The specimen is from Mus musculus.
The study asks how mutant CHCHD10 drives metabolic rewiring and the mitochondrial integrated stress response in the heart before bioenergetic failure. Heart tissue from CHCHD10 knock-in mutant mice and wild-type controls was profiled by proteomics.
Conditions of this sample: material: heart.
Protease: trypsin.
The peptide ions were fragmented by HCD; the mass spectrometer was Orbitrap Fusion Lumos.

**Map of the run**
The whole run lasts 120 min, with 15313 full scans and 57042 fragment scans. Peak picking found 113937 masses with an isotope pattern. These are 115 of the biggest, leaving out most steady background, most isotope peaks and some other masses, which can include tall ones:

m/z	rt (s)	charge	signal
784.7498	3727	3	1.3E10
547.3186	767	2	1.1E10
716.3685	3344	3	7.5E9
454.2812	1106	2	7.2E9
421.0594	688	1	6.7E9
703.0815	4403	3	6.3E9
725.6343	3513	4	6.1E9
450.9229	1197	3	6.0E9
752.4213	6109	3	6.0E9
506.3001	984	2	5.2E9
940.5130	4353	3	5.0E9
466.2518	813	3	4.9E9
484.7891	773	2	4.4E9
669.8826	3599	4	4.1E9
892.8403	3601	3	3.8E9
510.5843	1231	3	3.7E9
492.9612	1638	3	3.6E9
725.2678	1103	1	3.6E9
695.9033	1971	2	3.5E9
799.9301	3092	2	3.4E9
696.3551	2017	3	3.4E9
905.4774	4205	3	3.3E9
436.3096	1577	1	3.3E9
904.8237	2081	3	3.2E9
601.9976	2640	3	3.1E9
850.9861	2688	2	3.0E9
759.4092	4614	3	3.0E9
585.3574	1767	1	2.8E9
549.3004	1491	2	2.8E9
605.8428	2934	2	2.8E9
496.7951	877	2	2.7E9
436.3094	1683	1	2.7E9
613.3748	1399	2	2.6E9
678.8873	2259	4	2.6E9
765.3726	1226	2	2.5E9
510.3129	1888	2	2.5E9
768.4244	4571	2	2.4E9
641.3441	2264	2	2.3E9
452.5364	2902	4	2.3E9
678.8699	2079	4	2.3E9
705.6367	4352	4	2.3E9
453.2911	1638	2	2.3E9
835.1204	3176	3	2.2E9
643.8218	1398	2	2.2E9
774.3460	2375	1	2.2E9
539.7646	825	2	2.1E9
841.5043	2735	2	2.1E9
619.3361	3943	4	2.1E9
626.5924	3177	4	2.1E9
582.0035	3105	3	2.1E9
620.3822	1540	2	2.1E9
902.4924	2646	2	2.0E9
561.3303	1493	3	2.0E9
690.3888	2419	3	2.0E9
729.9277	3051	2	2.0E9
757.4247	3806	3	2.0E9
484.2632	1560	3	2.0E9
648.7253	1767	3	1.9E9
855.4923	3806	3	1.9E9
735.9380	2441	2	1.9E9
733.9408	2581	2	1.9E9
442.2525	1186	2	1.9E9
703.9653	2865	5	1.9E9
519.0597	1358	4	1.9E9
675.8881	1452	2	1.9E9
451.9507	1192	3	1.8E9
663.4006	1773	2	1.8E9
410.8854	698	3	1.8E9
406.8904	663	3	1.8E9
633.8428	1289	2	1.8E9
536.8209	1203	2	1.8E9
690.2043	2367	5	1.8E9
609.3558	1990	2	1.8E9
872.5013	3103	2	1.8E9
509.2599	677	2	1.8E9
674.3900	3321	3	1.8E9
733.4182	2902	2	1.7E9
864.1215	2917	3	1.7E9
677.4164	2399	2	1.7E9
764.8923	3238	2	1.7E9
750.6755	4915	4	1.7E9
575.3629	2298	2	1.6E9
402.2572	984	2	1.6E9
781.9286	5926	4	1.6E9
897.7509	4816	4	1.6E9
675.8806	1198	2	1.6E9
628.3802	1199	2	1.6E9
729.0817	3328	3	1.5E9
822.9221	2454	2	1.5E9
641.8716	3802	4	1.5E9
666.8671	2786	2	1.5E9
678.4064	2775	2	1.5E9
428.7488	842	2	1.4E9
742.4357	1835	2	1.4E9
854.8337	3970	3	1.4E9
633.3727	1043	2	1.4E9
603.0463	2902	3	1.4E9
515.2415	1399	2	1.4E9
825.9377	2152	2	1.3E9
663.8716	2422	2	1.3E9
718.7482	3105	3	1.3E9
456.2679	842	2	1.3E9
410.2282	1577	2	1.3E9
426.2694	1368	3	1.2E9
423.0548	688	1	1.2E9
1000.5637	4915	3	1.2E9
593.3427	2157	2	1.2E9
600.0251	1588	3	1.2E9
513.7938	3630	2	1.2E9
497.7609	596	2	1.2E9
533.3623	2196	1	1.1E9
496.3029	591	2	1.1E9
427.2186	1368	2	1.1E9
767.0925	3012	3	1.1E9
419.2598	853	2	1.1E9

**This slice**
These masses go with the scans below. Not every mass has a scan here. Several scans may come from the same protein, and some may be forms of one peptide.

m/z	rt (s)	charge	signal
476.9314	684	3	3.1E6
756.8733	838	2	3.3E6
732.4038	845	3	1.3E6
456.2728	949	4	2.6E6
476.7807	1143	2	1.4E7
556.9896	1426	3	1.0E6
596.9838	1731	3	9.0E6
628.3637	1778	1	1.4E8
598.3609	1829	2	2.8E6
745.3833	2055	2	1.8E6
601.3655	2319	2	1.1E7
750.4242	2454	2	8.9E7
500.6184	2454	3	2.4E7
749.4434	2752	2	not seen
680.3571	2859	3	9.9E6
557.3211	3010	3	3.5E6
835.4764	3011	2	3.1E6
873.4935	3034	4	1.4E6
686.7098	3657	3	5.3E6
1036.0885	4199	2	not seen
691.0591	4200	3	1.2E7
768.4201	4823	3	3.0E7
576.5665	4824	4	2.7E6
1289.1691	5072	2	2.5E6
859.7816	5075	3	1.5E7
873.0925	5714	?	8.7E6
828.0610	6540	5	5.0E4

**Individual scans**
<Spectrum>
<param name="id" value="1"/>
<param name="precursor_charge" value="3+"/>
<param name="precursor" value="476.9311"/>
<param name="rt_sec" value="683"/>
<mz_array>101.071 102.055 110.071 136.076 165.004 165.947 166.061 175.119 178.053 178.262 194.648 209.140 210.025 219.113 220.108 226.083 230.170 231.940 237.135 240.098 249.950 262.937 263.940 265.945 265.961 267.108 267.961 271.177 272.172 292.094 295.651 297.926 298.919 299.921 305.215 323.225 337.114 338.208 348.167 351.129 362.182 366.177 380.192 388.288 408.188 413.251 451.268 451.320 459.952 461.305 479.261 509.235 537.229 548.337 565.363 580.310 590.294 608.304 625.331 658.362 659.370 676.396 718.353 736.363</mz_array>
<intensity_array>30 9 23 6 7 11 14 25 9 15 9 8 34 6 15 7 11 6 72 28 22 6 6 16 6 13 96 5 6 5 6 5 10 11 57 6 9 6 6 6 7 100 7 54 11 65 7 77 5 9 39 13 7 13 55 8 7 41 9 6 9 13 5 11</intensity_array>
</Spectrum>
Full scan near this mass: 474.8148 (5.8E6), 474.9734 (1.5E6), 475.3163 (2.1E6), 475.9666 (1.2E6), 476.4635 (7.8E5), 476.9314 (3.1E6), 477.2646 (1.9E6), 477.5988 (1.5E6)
Peaks accounted for: imm(Q) = 101.071 | imm(E) = 102.055 | imm(H) = 110.071 | a2 = 209.140 | b2 = 237.135 | b5-H2O(2+) = 295.651 | whole tag = 305.215 | b3-H2O = 348.167 | HEL-H2O internal = 362.182 | b3 = 366.177 | HEL internal = 380.192 | a4 = 451.268 | y1 = 451.320 | b4 = 479.261 | HELE internal = 509.235 | y2-NH3 = 548.337 | y2 = 565.363 | a5 = 580.310 | b5-H2O = 590.294 | b5 = 608.304 | y3-NH3 = 676.396 | b6-H2O = 718.353 | b6 = 736.363
Leading candidate: VHELEQQNK[TMTpro], 0.99

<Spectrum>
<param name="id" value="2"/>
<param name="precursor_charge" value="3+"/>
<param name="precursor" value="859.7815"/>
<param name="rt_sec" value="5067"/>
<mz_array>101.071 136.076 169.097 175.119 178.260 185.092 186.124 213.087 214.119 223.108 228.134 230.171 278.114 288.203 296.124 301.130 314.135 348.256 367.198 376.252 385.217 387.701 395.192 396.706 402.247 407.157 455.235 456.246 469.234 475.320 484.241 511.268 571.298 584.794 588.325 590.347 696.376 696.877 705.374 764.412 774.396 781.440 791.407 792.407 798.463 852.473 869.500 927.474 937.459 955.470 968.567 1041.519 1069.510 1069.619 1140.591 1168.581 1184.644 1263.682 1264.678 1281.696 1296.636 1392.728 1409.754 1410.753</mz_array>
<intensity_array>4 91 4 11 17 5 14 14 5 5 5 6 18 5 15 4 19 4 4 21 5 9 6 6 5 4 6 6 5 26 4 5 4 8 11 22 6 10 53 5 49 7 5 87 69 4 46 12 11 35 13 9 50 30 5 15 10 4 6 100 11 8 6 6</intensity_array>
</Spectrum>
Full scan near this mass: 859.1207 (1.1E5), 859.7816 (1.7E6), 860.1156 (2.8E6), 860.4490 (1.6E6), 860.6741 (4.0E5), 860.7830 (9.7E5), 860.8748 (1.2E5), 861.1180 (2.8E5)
Peaks accounted for: imm(Q) = 101.071 | imm(Y) = 136.076 | AP internal = 169.097 | y1 = 175.119 | PD-CO internal = 185.092 | NV-CO internal = 186.124 | PD internal = 213.087 | NV internal = 214.119 | VQ internal = 228.134 | YN internal = 278.114 | y2 = 288.203 | PDT-H2O internal = 296.124 | WN internal = 301.130 | PDT internal = 314.135 | a1 = 348.256 | b1 = 376.252 | y3-NH3 = 385.217 | y3 = 402.247 | b2 = 475.320 | PDTVA internal = 484.241 | PIWN internal = 511.268 | y4-NH3 = 571.298 | y4 = 588.325 | b3 = 590.347 | y12-H2O(2+) = 696.376 | b4 = 705.374 | a5 = 764.412 | b5-H2O = 774.396 | y6-NH3 = 781.440 | b5 = 792.407 | y6 = 798.463 | y7-NH3 = 852.473 | y7 = 869.500 | a6 = 927.474 | b6-H2O = 937.459 | b6 = 955.470 | y8 = 968.567 | a7 = 1041.519 | b7 = 1069.510 | y9 = 1069.619 | a8 = 1140.591 | b8 = 1168.581 | y10 = 1184.644 | y11-H2O = 1263.682 | y11-NH3 = 1264.678 | y11 = 1281.696 | b9 = 1296.636 | y12-NH3 = 1392.728 | y12 = 1409.754 | y12+i = 1410.753
Leading candidate: [TMTpro]-AVDDSYNVQPDTVAPIWNLR, 0.99

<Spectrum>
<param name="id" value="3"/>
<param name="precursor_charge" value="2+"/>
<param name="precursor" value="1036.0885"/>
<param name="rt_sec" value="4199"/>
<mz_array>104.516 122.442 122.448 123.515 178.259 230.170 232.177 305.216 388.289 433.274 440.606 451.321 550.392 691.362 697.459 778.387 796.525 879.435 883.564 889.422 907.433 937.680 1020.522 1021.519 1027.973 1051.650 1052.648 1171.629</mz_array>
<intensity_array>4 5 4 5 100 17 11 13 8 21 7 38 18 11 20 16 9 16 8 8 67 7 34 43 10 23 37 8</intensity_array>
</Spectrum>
Peaks accounted for: whole tag = 305.216 | b1 = 433.274 | y1 = 451.321 | y2 = 550.392 | b3 = 691.362 | y3 = 697.459 | b4 = 778.387 | y4 = 796.525 | a5 = 879.435 | y5 = 883.564 | b5-H2O = 889.422 | b5 = 907.433 | b6 = 1020.522 | b6+i = 1021.519 | y7 = 1051.650
Leading candidate: [TMTpro]-QEESEIPASVFVK[TMTpro], 0.99

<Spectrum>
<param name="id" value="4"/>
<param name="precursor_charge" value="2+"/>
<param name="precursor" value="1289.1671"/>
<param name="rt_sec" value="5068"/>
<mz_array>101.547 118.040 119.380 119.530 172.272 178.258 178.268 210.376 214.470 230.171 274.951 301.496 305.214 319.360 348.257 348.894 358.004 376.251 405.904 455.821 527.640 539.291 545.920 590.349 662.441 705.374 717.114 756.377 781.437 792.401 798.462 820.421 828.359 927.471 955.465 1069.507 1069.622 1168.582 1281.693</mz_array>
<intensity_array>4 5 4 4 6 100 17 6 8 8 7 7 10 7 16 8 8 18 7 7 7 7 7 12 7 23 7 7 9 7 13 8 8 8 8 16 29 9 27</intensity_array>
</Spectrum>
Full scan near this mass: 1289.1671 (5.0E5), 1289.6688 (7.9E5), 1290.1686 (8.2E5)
The same neutral mass as scan 2, in a different charge state and at about the same time. Shared peaks include that scan's b4, b5, b6, b7, b8, y6, y9 and y11.
Peaks accounted for: whole tag = 305.214 | a1 = 348.257 | b1 = 376.251 | b3 = 590.349 | b4 = 705.374 | y6-NH3 = 781.437 | b5 = 792.401 | y6 = 798.462 | a6 = 927.471 | b6 = 955.465 | b7 = 1069.507 | y9 = 1069.622 | b8 = 1168.582 | y11 = 1281.693
Leading candidate: [TMTpro]-AVDDSYNVQPDTVAPIWNLR, 0.99

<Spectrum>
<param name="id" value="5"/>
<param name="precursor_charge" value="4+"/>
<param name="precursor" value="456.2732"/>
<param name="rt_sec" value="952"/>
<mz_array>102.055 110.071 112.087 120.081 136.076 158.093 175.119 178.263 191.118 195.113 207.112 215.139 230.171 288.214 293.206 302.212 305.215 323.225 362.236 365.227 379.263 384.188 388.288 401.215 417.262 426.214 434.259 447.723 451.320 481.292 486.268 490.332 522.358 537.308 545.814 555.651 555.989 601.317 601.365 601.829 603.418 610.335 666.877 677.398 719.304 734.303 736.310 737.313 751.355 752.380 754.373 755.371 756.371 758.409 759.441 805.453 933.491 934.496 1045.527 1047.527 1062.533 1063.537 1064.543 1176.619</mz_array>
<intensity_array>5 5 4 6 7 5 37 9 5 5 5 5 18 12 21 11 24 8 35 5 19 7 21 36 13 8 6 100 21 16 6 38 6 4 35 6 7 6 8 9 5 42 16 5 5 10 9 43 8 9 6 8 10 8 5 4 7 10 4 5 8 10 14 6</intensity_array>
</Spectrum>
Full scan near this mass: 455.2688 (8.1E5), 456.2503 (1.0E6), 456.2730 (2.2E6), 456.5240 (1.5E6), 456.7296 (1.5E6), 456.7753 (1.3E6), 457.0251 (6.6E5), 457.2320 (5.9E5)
Peaks accounted for: imm(E) = 102.055 | imm(R-NH3) = 112.087 | y1-NH3 = 158.093 | y1 = 175.119 | b3-H2O(2+) = 293.206 | b3(2+) = 302.212 | whole tag = 305.215 | y3-NH3 = 384.188 | y3 = 401.215 | y4(2+) = 417.262 | y5(2+) = 481.292 | b2 = 490.332 | y6(2+) = 545.814 | b3 = 603.418 | y7(2+) = 610.335 | y8(2+) = 666.877
Leading candidate: GK[TMTpro]LEEQK[TMTpro]PER, 0.99

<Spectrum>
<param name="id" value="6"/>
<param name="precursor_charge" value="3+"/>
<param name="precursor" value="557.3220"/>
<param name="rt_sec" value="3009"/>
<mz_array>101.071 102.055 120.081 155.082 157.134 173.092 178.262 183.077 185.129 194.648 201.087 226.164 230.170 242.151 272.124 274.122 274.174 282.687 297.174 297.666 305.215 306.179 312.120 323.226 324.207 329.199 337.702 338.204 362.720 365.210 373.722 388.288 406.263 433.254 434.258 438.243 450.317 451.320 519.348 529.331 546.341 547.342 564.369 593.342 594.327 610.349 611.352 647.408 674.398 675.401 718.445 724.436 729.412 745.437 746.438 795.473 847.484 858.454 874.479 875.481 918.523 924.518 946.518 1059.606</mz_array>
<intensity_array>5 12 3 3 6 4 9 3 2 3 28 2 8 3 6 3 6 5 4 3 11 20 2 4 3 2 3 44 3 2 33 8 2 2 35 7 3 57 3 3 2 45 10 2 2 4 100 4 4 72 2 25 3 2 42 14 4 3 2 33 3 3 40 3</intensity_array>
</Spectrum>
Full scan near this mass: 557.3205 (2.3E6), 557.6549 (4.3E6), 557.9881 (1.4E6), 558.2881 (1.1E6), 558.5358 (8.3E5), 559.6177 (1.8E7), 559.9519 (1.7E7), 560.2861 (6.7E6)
Peaks accounted for: imm(Q) = 101.071 | imm(E) = 102.055 | AL-CO internal = 157.134 | AE-CO internal = 173.092 | AE-H2O internal = 183.077 | AL internal = 185.129 | AE internal = 201.087 | y1(2+) = 226.164 | LQ internal = 242.151 | AEA internal = 272.124 | LC[Carbamidomethyl] internal = 274.122 | y2-NH3(2+) = 297.666 | whole tag = 305.215 | y2(2+) = 306.179 | y3(2+) = 362.720 | a1 = 406.263 | b1 = 434.258 | y1 = 451.320 | a2 = 519.348 | b2-H2O = 529.331 | b2 = 547.342 | y2-H2O = 593.342 | y2-NH3 = 594.327 | y2 = 611.352 | a3 = 647.408 | b3 = 675.401 | a4 = 718.445 | y3 = 724.436 | b4-NH3 = 729.412 | b4 = 746.438 | y4 = 795.473 | a5 = 847.484 | b5-NH3 = 858.454 | b5 = 875.481 | a6 = 918.523 | y5 = 924.518 | b6 = 946.518 | b7 = 1059.606
Leading candidate: [TMTpro]-ELQAEALC[Carbamidomethyl]K[TMTpro], 0.99

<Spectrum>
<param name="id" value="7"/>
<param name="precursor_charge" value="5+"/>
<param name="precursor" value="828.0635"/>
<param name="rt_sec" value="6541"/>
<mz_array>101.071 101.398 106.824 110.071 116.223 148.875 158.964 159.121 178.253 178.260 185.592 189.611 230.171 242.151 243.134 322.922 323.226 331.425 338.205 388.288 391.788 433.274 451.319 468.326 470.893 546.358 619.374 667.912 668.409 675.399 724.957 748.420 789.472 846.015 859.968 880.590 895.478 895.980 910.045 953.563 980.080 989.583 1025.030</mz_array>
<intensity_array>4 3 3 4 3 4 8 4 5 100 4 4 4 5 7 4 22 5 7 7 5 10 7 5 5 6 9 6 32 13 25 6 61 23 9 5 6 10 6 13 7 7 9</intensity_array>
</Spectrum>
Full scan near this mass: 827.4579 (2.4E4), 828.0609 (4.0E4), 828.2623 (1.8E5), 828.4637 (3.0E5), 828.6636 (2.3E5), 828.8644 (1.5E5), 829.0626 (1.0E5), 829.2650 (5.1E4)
Peaks accounted for: none made
Leading candidate: not identified

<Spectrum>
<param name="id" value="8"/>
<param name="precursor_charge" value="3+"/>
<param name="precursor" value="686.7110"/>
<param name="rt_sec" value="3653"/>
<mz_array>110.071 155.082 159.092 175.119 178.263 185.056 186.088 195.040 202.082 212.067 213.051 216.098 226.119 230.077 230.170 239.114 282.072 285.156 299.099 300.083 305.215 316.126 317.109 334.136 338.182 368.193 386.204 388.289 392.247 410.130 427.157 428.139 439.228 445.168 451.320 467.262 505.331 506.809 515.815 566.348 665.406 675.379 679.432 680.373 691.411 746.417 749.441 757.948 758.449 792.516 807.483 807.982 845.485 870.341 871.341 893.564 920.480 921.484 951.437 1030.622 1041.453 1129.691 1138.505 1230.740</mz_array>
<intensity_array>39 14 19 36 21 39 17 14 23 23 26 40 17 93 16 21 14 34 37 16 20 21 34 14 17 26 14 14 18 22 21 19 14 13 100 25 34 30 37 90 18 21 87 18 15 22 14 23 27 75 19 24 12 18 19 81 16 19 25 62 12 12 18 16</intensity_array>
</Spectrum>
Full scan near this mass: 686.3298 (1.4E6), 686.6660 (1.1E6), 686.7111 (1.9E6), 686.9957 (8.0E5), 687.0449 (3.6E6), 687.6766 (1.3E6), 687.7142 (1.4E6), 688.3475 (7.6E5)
Peaks accounted for: imm(H) = 110.071 | NA internal = 186.088 | a2 = 202.082 | b2-H2O = 212.067 | b2-NH3 = 213.051 | SQ internal = 216.098 | b2 = 230.077 | HT internal = 239.114 | VNA internal = 285.156 | b3-H2O = 299.099 | b3-NH3 = 300.083 | whole tag = 305.215 | b3 = 317.109 | TVH internal = 338.182 | NAVT internal = 386.204 | b4-H2O = 427.157 | b4-NH3 = 428.139 | TVHT internal = 439.228 | b4 = 445.168 | y1 = 451.320 | y6-H2O(2+) = 506.809 | y6(2+) = 515.815 | y2 = 566.348 | y9(2+) = 665.406 | y3 = 679.432 | y11-NH3(2+) = 749.441 | y11(2+) = 757.948 | y11(2+)+i = 758.449 | y4 = 792.516 | y12(2+) = 807.483 | y12(2+)+i = 807.982 | y5 = 893.564 | y6 = 1030.622 | y7 = 1129.691 | y8 = 1230.740
Leading candidate: DNSQVNAVTVHTLLDK[TMTpro], 0.99

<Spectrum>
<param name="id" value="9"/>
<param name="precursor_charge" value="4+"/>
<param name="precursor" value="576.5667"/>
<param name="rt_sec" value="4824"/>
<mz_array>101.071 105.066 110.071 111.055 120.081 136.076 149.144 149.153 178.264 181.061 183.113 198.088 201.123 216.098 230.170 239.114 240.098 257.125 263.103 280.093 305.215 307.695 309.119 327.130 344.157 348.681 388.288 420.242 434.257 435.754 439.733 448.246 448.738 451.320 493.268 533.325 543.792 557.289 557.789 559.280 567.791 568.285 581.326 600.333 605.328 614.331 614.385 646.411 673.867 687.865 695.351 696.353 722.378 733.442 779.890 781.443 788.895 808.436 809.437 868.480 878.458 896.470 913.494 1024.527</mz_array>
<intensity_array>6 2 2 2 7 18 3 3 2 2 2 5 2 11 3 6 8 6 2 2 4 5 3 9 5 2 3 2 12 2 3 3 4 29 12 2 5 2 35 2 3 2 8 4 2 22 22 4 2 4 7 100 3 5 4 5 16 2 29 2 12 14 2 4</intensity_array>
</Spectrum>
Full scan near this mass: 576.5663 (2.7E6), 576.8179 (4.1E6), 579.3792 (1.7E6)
Peaks accounted for: imm(H) = 110.071 | imm(F) = 120.081 | imm(Y) = 136.076 | whole tag = 305.215 | y2(2+) = 307.695 | b1 = 420.242 | b5(2+) = 435.754 | y1 = 451.320 | b6(2+) = 493.268 | b2 = 533.325 | b7(2+) = 557.789 | b8-H2O(2+) = 605.328 | b8(2+) = 614.331 | y2 = 614.385 | b3 = 646.411 | b9(2+) = 687.865 | b10-H2O(2+) = 722.378 | b4 = 733.442 | b11-H2O(2+) = 779.890 | b11(2+) = 788.895
Leading candidate: [TMTpro]-DLISHDELFSDIYK[TMTpro], 0.99

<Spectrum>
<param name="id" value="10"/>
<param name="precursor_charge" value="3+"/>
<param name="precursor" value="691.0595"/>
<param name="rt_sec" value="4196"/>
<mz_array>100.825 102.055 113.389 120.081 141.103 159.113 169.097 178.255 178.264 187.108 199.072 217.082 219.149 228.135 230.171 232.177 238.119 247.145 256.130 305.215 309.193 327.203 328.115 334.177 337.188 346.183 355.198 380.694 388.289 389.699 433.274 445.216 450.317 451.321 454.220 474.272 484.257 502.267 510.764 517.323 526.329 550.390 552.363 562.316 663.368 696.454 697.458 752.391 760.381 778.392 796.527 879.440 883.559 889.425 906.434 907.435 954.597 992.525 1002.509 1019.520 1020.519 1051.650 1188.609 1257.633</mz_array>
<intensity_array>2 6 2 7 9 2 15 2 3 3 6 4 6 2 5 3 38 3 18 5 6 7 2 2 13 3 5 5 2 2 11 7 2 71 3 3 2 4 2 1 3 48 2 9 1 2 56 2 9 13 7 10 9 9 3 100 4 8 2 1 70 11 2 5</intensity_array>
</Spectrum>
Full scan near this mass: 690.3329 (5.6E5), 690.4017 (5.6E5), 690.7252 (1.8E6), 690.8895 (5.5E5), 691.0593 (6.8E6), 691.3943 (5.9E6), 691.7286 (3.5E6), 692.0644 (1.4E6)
Same neutral mass as scan 3, in a different charge state and at about the same time. The peaks in common include scan 3's b5, b6, y1, y2, y3, y4, y5 and y7.
Peaks accounted for: imm(E) = 102.055 | imm(F) = 120.081 | PA-CO internal = 141.103 | SV-CO internal = 159.113 | PA internal = 169.097 | SV internal = 187.108 | ES-H2O internal = 199.072 | ES internal = 217.082 | VF-CO internal = 219.149 | PAS-H2O internal = 238.119 | VF internal = 247.145 | PAS internal = 256.130 | whole tag = 305.215 | SVF internal = 334.177 | PASV internal = 355.198 | b1 = 433.274 | y1 = 451.321 | PASVF internal = 502.267 | y7-H2O(2+) = 517.323 | y7(2+) = 526.329 | y2 = 550.390 | b2 = 562.316 | a3 = 663.368 | y3 = 697.458 | b4-H2O = 760.381 | b4 = 778.392 | y4 = 796.527 | a5 = 879.440 | y5 = 883.559 | b5-H2O = 889.425 | b5 = 907.435 | y6 = 954.597 | a6 = 992.525 | b6-H2O = 1002.509 | b6 = 1020.519 | y7 = 1051.650 | b8 = 1188.609 | b9-H2O = 1257.633
Leading candidate: [TMTpro]-QEESEIPASVFVK[TMTpro], 0.99

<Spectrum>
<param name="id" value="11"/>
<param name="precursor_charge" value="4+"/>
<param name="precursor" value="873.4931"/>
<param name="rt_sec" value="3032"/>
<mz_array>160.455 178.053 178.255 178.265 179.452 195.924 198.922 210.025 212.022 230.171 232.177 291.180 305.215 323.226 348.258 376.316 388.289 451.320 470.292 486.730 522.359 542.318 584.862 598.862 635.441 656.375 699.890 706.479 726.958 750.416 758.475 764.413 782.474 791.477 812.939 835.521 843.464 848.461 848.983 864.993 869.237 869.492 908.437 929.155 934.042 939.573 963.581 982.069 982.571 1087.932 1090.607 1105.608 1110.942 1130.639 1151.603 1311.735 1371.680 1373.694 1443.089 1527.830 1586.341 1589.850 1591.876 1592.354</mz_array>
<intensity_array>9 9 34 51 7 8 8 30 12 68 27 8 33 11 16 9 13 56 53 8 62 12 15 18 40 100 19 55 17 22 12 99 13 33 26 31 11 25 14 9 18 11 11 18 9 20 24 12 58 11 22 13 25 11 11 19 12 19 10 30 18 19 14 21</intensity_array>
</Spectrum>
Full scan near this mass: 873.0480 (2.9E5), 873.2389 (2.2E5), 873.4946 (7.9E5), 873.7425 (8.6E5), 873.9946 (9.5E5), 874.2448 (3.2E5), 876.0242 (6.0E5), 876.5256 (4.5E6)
Peaks accounted for: whole tag = 305.215 | y1 = 451.320 | b3(2+) = 470.292 | y2 = 522.359 | b5(2+) = 542.318 | b6(2+) = 598.862 | y3 = 635.441 | b7(2+) = 656.375 | b8(2+) = 699.890 | y4 = 706.479 | y8(2+) = 726.958 | b9(2+) = 764.413 | y9-H2O(2+) = 782.474 | y9(2+) = 791.477 | b10(2+) = 812.939 | y5 = 835.521 | b16(3+) = 843.464 | b11(2+) = 848.461 | y10(2+) = 848.983 | p-NH3(4+) = 869.237 | p-NH3(4+)+i = 869.492 | b18(3+) = 929.155 | y12(2+) = 934.042 | b3 = 939.573 | y6 = 963.581 | y13(2+) = 982.571 | y15(2+) = 1090.607 | b7 = 1311.735 | b9 = 1527.830
Leading candidate: [TMTpro]-SK[TMTpro]DSGLDSEPAVDEGK[TMTpro]QEALAK[TMTpro], 0.99

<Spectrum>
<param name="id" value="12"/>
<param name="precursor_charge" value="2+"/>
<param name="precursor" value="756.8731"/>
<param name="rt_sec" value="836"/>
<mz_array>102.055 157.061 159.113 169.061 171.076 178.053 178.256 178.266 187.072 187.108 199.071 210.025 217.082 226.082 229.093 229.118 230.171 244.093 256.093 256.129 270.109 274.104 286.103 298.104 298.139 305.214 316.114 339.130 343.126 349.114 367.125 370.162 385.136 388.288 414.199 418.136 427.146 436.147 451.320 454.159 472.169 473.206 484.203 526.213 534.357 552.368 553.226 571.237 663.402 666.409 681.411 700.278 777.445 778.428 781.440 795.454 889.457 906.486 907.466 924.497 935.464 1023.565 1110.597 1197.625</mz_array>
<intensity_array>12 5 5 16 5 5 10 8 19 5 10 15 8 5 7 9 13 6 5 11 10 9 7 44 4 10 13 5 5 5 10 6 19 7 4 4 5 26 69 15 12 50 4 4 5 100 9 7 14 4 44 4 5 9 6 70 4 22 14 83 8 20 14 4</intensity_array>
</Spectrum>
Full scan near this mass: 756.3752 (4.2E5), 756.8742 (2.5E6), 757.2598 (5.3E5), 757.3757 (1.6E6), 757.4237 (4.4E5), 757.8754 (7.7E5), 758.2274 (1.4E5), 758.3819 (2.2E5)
Peaks accounted for: a1 = 102.055 | SV-CO internal = 159.113 | b2-H2O = 169.061 | b2 = 187.072 | SV internal = 187.108 | ES-H2O internal = 199.071 | ES internal = 217.082 | EN-H2O internal = 226.082 | VE internal = 229.118 | EN internal = 244.093 | GES-H2O internal = 256.093 | GES internal = 274.104 | b3-H2O = 298.104 | whole tag = 305.214 | b3 = 316.114 | b4-H2O = 385.136 | y1 = 451.320 | b5-H2O = 472.169 | y2-H2O = 534.357 | y2 = 552.368 | b6-H2O = 571.237 | y3-H2O = 663.402 | y3 = 681.411 | b7-H2O = 700.278 | y4-H2O = 777.445 | y4-NH3 = 778.428 | y4 = 795.454 | y5-H2O = 906.486 | y5-NH3 = 907.466 | y5 = 924.497 | y6 = 1023.565 | y7 = 1110.597 | y8 = 1197.625
Leading candidate: EGESSVENETK[TMTpro], 0.99

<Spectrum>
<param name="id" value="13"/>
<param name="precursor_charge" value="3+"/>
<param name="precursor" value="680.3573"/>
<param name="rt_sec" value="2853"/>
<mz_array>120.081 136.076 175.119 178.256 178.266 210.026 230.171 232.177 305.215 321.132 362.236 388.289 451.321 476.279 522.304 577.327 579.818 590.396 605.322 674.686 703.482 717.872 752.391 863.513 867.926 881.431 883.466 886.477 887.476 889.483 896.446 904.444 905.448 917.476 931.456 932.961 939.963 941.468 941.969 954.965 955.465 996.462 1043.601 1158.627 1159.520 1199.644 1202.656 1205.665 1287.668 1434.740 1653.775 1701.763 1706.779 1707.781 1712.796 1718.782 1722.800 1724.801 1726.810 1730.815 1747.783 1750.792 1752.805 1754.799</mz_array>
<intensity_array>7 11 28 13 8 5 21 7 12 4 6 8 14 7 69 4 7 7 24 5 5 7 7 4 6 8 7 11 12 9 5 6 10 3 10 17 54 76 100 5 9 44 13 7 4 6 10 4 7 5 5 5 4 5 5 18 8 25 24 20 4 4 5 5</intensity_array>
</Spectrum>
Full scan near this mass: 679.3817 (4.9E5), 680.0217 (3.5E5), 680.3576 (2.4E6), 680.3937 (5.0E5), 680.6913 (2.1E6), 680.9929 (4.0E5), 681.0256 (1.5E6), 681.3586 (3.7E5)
Peaks accounted for: imm(F) = 120.081 | imm(Y) = 136.076 | y1 = 175.119 | whole tag = 305.215 | b1 = 362.236 | b2 = 476.279 | y5(2+) = 522.304 | a3 = 577.327 | y6(2+) = 579.818 | y2-NH3 = 590.396 | b3 = 605.322 | p-NH3(3+) = 674.686 | y3-NH3 = 703.482 | y8(2+) = 717.872 | b4 = 752.391 | y4-NH3 = 863.513 | b5 = 881.431 | b6 = 996.462 | y5 = 1043.601 | y6 = 1158.627 | b7 = 1159.520 | y7 = 1287.668 | y8 = 1434.740
Leading candidate: [TMTpro]-GNEFEDYC[Carbamidomethyl]LK[TMTpro]R, 0.99

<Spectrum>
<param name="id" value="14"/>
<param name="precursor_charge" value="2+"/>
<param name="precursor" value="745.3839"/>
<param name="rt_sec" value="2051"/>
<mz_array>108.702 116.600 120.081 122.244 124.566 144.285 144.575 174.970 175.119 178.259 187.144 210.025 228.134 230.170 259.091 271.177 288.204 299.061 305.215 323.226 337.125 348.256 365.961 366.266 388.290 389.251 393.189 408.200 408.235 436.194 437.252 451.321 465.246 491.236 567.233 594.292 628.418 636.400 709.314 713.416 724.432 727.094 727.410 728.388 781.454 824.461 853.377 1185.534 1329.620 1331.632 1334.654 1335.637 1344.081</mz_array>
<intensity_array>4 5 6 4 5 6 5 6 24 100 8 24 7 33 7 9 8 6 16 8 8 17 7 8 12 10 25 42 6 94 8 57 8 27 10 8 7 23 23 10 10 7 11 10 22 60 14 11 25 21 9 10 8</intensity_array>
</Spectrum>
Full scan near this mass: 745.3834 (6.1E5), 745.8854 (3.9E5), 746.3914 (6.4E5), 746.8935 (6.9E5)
Peaks accounted for: whole tag = 305.215 | a1 = 437.252 | y1 = 451.321 | b1 = 465.246 | b2 = 594.292 | b3 = 709.314 | y3 = 724.432 | y4 = 781.454 | b5 = 853.377
Leading candidate: [TMTpro]-C[Carbamidomethyl]EDGSWK[TMTpro], 0.99

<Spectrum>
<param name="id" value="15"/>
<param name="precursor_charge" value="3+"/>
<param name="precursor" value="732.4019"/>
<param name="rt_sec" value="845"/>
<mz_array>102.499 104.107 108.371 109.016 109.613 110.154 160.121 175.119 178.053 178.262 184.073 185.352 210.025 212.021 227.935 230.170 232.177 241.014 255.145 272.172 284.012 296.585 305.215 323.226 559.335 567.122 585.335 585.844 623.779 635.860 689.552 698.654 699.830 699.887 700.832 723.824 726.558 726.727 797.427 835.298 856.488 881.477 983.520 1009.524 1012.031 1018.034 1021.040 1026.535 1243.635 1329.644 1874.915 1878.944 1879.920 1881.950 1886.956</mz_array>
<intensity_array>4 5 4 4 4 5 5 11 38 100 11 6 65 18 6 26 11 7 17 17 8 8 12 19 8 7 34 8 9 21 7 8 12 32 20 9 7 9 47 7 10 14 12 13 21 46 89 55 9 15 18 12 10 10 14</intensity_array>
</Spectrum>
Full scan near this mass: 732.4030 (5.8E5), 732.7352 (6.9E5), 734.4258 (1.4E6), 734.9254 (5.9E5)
Peaks accounted for: y1 = 175.119 | y2-NH3 = 255.145 | y2 = 272.172 | whole tag = 305.215 | b5(2+) = 585.335 | b6(2+) = 635.860 | b7(2+) = 699.887 | p-NH3(3+) = 726.727 | y7 = 797.427 | y13(2+) = 881.477 | y9 = 1026.535 | y12 = 1329.644
Leading candidate: [TMTpro]-EK[TMTpro]STDTQPAQTQPR, 0.99

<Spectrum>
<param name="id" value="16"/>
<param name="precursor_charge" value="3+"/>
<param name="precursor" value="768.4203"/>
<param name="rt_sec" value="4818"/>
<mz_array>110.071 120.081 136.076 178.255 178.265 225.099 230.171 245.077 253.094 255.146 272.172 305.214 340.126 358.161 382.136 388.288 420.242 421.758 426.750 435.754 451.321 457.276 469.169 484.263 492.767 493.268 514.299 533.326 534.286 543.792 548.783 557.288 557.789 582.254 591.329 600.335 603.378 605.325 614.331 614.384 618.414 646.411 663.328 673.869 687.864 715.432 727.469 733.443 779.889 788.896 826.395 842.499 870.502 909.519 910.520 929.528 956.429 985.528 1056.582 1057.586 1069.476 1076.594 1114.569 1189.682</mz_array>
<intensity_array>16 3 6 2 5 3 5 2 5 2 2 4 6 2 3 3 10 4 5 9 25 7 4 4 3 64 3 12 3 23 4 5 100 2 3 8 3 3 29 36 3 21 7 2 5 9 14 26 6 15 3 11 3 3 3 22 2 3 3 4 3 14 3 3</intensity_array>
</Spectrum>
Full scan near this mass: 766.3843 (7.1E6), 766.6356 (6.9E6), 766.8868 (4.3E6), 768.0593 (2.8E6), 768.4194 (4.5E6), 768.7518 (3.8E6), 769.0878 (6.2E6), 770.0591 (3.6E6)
Same neutral mass as scan 9, in a different charge state and at about the same time. Shared peaks include scan 9's b5(2+), b6(2+), b7(2+), b8(2+), b9(2+), b11(2+), y1 and y2.
Peaks accounted for: imm(H) = 110.071 | imm(F) = 120.081 | imm(Y) = 136.076 | SH internal = 225.099 | DE internal = 245.077 | HD internal = 253.094 | whole tag = 305.214 | SHD internal = 340.126 | DEL internal = 358.161 | HDE internal = 382.136 | b1 = 420.242 | b5-H2O(2+) = 426.750 | b5(2+) = 435.754 | y1 = 451.321 | SHDE internal = 469.169 | b6-H2O(2+) = 484.263 | b6(2+) = 493.268 | b2 = 533.326 | b7-H2O(2+) = 548.783 | b7(2+) = 557.789 | b8-H2O(2+) = 605.325 | b8(2+) = 614.331 | y2 = 614.384 | a3 = 618.414 | b3 = 646.411 | b9(2+) = 687.864 | b4-H2O = 715.432 | y3 = 727.469 | b4 = 733.443 | b11-H2O(2+) = 779.889 | b11(2+) = 788.896 | y4 = 842.499 | b5 = 870.502 | y5 = 929.528 | b6 = 985.528 | y6 = 1076.594 | b7 = 1114.569 | y7 = 1189.682
Leading candidate: [TMTpro]-DLISHDELFSDIYK[TMTpro], 0.99

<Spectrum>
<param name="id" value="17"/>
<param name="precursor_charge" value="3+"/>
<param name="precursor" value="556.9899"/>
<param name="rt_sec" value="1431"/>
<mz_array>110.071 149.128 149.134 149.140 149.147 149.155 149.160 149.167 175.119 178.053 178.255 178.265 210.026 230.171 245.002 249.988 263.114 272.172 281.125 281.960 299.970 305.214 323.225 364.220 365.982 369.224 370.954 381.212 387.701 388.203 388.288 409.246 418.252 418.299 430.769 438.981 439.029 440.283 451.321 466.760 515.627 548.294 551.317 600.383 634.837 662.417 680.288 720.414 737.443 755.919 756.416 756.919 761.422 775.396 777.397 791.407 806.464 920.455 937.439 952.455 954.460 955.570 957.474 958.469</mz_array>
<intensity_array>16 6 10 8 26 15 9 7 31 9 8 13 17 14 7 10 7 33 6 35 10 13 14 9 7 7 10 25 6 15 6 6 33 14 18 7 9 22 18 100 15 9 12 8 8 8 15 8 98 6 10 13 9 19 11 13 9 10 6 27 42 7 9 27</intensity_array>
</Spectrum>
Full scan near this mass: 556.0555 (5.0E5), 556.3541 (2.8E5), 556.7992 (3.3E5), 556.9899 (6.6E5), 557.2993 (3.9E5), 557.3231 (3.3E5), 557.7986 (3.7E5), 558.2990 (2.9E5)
Peaks accounted for: imm(H) = 110.071 | y1 = 175.119 | whole tag = 305.214 | y6(2+) = 369.224 | b4(2+) = 409.246 | b5(2+) = 466.760 | p-NH3(3+) = 551.317 | y5 = 600.383 | b8(2+) = 634.837 | y6-NH3 = 720.414 | y6 = 737.443
Leading candidate: [TMTpro]-RLENN[Deamidated]HAQLLR, 0.95

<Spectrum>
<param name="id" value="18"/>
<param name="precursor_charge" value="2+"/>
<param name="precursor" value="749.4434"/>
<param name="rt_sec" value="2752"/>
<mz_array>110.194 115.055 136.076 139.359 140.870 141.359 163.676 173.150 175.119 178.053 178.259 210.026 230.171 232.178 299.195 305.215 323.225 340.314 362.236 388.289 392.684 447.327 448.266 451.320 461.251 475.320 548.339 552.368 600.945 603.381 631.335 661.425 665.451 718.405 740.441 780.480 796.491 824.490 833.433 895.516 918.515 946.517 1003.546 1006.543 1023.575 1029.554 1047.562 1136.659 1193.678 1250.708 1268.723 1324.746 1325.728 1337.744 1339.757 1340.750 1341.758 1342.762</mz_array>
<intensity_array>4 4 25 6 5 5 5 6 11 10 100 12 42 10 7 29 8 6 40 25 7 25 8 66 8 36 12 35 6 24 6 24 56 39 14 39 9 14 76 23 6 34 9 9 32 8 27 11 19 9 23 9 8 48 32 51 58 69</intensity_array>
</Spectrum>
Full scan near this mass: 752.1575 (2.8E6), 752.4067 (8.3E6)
Peaks accounted for: whole tag = 305.215 | b1 = 362.236 | a2 = 447.327 | y1 = 451.320 | b2 = 475.320 | y2 = 552.368 | b3 = 603.381 | y3 = 665.451 | b4 = 718.405 | p-H2O(2+) = 740.441 | y4 = 780.480 | b5 = 833.433 | b6 = 946.517 | y6-NH3 = 1006.543 | b7-H2O = 1029.554 | b7 = 1047.562 | y7 = 1136.659
Leading candidate: [TMTpro]-GIQN[Deamidated]DLTK[TMTpro], 0.99

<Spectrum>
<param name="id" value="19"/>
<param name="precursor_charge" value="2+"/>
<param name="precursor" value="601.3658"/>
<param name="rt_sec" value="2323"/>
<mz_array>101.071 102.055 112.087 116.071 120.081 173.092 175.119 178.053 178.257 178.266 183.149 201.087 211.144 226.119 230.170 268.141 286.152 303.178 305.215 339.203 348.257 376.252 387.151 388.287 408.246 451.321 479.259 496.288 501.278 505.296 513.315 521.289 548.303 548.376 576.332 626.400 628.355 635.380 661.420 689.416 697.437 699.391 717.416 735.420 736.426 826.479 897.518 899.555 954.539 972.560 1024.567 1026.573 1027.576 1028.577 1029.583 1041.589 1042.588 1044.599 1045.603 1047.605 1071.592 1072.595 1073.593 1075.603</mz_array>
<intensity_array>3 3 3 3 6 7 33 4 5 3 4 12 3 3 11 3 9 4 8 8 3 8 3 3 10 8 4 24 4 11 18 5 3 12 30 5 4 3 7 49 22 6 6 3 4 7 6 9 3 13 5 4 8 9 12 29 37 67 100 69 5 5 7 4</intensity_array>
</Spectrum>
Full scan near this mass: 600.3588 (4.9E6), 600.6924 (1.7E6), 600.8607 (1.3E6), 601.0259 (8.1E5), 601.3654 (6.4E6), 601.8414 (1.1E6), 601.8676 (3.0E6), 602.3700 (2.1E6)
Peaks accounted for: imm(Q) = 101.071 | imm(E) = 102.055 | imm(R-NH3) = 112.087 | y1 = 175.119 | y2-NH3 = 286.152 | y2 = 303.178 | whole tag = 305.215 | PLQ internal = 339.203 | a1 = 348.257 | b1 = 376.252 | y4-NH3 = 496.288 | b2 = 505.296 | y4 = 513.315 | b3 = 576.332 | y5 = 626.400 | a4 = 661.420 | b4 = 689.416 | y6 = 697.437 | y7 = 826.479 | b6 = 899.555
Leading candidate: [TMTpro]-AEALPLQR, 0.99

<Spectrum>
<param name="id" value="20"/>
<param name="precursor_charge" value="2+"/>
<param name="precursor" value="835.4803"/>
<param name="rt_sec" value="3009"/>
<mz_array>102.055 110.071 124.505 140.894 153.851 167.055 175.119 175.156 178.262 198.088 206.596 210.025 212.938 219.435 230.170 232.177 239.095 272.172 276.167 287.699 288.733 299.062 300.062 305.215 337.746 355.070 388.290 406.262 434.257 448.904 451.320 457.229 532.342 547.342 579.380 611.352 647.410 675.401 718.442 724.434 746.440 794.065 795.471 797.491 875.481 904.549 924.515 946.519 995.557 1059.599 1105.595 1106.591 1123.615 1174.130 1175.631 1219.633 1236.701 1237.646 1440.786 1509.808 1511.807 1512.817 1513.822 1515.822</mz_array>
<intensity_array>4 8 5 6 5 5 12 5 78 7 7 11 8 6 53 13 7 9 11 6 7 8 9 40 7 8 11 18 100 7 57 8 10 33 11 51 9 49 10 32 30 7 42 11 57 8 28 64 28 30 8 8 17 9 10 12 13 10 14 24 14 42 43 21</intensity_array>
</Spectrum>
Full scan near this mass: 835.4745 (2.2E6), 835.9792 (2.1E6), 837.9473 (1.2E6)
The same neutral mass as scan 6, at another charge and at about the same time. Shared peaks include scan 6's b5, b6, b7, y1, y2, y3, y4 and y5.
Peaks accounted for: imm(E) = 102.055 | whole tag = 305.215 | a1 = 406.262 | b1 = 434.257 | y1 = 451.320 | b2 = 547.342 | y2 = 611.352 | a3 = 647.410 | b3 = 675.401 | a4 = 718.442 | y3 = 724.434 | b4 = 746.440 | y4 = 795.471 | b5 = 875.481 | y5 = 924.515 | b6 = 946.519 | y6 = 995.557 | b7 = 1059.599 | y7-H2O = 1105.595 | y7-NH3 = 1106.591 | y7 = 1123.615 | b8 = 1219.633 | y8 = 1236.701
Leading candidate: [TMTpro]-ELQAEALC[Carbamidomethyl]K[TMTpro], 0.99

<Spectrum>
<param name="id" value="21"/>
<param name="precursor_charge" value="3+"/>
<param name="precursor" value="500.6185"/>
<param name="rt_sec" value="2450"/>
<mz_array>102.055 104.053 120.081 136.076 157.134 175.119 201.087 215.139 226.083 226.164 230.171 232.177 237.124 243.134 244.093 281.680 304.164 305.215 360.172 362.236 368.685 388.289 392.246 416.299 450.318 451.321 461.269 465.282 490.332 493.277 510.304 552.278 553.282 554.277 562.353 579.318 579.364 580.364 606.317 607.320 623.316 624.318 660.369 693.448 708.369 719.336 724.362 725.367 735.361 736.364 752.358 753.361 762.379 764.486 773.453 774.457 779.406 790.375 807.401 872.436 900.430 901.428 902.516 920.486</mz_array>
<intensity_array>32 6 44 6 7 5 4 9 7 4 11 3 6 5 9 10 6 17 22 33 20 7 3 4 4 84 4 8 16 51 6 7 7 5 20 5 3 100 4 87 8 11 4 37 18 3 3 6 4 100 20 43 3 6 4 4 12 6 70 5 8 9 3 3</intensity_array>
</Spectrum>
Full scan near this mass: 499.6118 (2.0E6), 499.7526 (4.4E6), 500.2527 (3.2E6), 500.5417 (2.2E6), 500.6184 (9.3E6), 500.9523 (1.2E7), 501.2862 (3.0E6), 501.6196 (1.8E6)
Peaks accounted for: imm(E) = 102.055 | imm(M) = 104.053 | EA internal = 201.087 | LE-CO internal = 215.139 | NE-H2O internal = 226.083 | y1(2+) = 226.164 | LE internal = 243.134 | NE internal = 244.093 | y2-H2O(2+) = 281.680 | whole tag = 305.215 | b1 = 362.236 | y1 = 451.321 | a2 = 465.282 | b2 = 493.277 | y2-H2O = 562.353 | y2 = 580.364 | b3 = 607.320 | y3 = 693.448 | a4 = 708.369 | b4-NH3 = 719.336 | b4 = 736.364 | y4 = 764.486 | a5 = 779.406 | b5-NH3 = 790.375 | b5 = 807.401 | b6 = 920.486
Leading candidate: [TMTpro]-GMNEALEK[TMTpro], 0.99

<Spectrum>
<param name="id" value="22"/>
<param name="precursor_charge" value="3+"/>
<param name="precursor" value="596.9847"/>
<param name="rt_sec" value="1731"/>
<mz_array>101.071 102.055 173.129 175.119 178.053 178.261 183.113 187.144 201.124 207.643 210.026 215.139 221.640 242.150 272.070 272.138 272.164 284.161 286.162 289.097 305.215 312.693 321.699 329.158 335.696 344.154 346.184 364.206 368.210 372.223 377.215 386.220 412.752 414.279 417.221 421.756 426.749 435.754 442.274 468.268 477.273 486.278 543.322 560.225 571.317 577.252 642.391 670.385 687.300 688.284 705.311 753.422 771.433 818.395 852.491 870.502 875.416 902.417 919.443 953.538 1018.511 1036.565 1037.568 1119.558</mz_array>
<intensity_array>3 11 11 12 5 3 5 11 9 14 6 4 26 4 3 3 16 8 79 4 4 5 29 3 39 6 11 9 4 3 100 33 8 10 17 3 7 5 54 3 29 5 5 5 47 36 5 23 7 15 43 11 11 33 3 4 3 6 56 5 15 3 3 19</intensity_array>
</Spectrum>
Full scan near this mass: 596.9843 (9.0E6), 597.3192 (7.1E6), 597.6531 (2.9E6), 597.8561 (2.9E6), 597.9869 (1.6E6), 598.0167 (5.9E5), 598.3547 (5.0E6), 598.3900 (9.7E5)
Peaks accounted for: imm(Q) = 101.071 | imm(E) = 102.055 | VT-CO internal = 173.129 | y1 = 175.119 | VT-H2O internal = 183.113 | TL-CO internal = 187.144 | VT internal = 201.124 | TL internal = 215.139 | b1(2+) = 221.640 | LQ internal = 242.150 | y2-NH3 = 272.138 | b2(2+) = 286.162 | QC[Carbamidomethyl] internal = 289.097 | whole tag = 305.215 | y3-NH3 = 329.158 | b3(2+) = 335.696 | y3 = 346.184 | b4-H2O(2+) = 377.215 | b4(2+) = 386.220 | a1 = 414.279 | y4 = 417.221 | b5-H2O(2+) = 426.749 | b5(2+) = 435.754 | b1 = 442.274 | b6-H2O(2+) = 477.273 | b6(2+) = 486.278 | a2 = 543.322 | y5-NH3 = 560.225 | b2 = 571.317 | y5 = 577.252 | a3 = 642.391 | b3 = 670.385 | y6-NH3 = 688.284 | y6 = 705.311 | b4-H2O = 753.422 | b4 = 771.433 | y7 = 818.395 | b5-H2O = 852.491 | b5 = 870.502 | y8-NH3 = 902.417 | y8 = 919.443 | b6-H2O = 953.538 | y9 = 1018.511 | y10 = 1119.558
Leading candidate: [TMTpro]-HEVTVTLQC[Carbamidomethyl]AGNR, 0.99

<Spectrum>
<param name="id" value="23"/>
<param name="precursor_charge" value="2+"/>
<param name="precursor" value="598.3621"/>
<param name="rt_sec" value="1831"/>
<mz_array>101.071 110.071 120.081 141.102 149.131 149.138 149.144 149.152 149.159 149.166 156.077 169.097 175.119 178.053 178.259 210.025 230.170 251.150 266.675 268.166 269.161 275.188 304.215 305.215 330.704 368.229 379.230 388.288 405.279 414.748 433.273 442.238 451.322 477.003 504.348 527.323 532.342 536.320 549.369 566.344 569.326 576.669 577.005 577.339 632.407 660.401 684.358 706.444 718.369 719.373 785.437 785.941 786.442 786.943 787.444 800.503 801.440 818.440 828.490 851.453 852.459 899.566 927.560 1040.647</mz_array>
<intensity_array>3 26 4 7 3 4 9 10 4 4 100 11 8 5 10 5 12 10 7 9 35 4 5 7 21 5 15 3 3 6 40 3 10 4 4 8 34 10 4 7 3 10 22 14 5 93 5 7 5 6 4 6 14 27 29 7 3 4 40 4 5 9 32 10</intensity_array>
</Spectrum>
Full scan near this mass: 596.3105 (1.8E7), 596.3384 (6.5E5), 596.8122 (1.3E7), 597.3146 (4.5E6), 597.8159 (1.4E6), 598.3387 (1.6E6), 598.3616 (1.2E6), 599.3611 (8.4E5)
Peaks accounted for: imm(Q) = 101.071 | imm(H) = 110.071 | PA-CO internal = 141.102 | y1 = 156.077 | PA internal = 169.097 | y2-H2O = 251.150 | PAV internal = 268.166 | y2 = 269.161 | whole tag = 305.215 | y3 = 368.229 | a1 = 405.279 | b1 = 433.273 | a2 = 504.348 | b2 = 532.342 | y5 = 536.320 | a3 = 632.407 | b3 = 660.401 | b5 = 828.490 | a6 = 899.566 | b6 = 927.560 | b7 = 1040.647
Leading candidate: [TMTpro]-QVQPAVLH, 0.99

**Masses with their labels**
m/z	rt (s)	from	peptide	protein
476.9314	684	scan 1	VHELEQQNK[TMTpro]	Nefl
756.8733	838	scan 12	EGESSVENETK[TMTpro]	Cavin2
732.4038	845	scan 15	[TMTpro]-EK[TMTpro]STDTQPAQTQPR	Alpk3
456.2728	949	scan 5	GK[TMTpro]LEEQK[TMTpro]PER	Tpt1
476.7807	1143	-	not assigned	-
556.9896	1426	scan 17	[TMTpro]-RLENN[Deamidated]HAQLLR	Cavin2
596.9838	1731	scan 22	[TMTpro]-HEVTVTLQC[Carbamidomethyl]AGNR	Suox
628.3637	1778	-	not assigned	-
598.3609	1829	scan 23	[TMTpro]-QVQPAVLH	Cavin2
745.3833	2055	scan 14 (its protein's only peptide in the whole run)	[TMTpro]-C[Carbamidomethyl]EDGSWK[TMTpro]	Them4 (rests on one peptide)
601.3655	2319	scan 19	[TMTpro]-AEALPLQR	Itga6
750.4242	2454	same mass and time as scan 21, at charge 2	[TMTpro]-GMNEALEK[TMTpro]	Nefl
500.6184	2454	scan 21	[TMTpro]-GMNEALEK[TMTpro]	Nefl
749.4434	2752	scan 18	[TMTpro]-GIQN[Deamidated]DLTK[TMTpro]	Cavin2
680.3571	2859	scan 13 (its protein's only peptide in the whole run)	[TMTpro]-GNEFEDYC[Carbamidomethyl]LK[TMTpro]R	Ddx6 (rests on one peptide)
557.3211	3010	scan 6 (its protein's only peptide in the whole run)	[TMTpro]-ELQAEALC[Carbamidomethyl]K[TMTpro]	Bag1 (rests on one peptide)
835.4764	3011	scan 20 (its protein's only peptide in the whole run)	[TMTpro]-ELQAEALC[Carbamidomethyl]K[TMTpro]	Bag1 (rests on one peptide)
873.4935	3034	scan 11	[TMTpro]-SK[TMTpro]DSGLDSEPAVDEGK[TMTpro]QEALAK[TMTpro]	Alpk3
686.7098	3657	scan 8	DNSQVNAVTVHTLLDK[TMTpro]	Cavin2
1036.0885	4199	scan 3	[TMTpro]-QEESEIPASVFVK[TMTpro]	Cavin2
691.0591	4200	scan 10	[TMTpro]-QEESEIPASVFVK[TMTpro]	Cavin2
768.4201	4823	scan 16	[TMTpro]-DLISHDELFSDIYK[TMTpro]	Tpt1
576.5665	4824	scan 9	[TMTpro]-DLISHDELFSDIYK[TMTpro]	Tpt1
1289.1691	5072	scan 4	[TMTpro]-AVDDSYNVQPDTVAPIWNLR	Suox
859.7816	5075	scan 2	[TMTpro]-AVDDSYNVQPDTVAPIWNLR	Suox
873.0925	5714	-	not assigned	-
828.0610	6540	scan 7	not assigned	-

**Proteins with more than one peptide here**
- Scans 1 and 21: 2 peptides of Neurofilament light polypeptide (Nefl, P08551). These scans cover residues 108-116 and 325-332 of its 543 residues.
- Scans 2, 4 and 22: 2 peptides of Sulfite oxidase, mitochondrial (Suox, Q8R086). These scans cover residues 257-269 and 511-530 of its 546 residues.
- Scans 3, 8, 10, 12, 17, 18 and 23: 6 peptides of Caveolae-associated protein 2 (Cavin2, Q63918). These scans cover residues 49-64, 92-99, 141-151, 161-173, 304-314 and 406-413 of its 418 residues.
- Scans 5, 9 and 16: 2 peptides of Translationally-controlled tumor protein (Tpt1, P63028). These scans cover residues 6-19 and 101-110 of its 172 residues.
- Scans 11 and 15: 2 peptides of Alpha-protein kinase 3 (Alpk3, Q924C5). These scans cover residues 359-372 and 1219-1240 of its 1680 residues.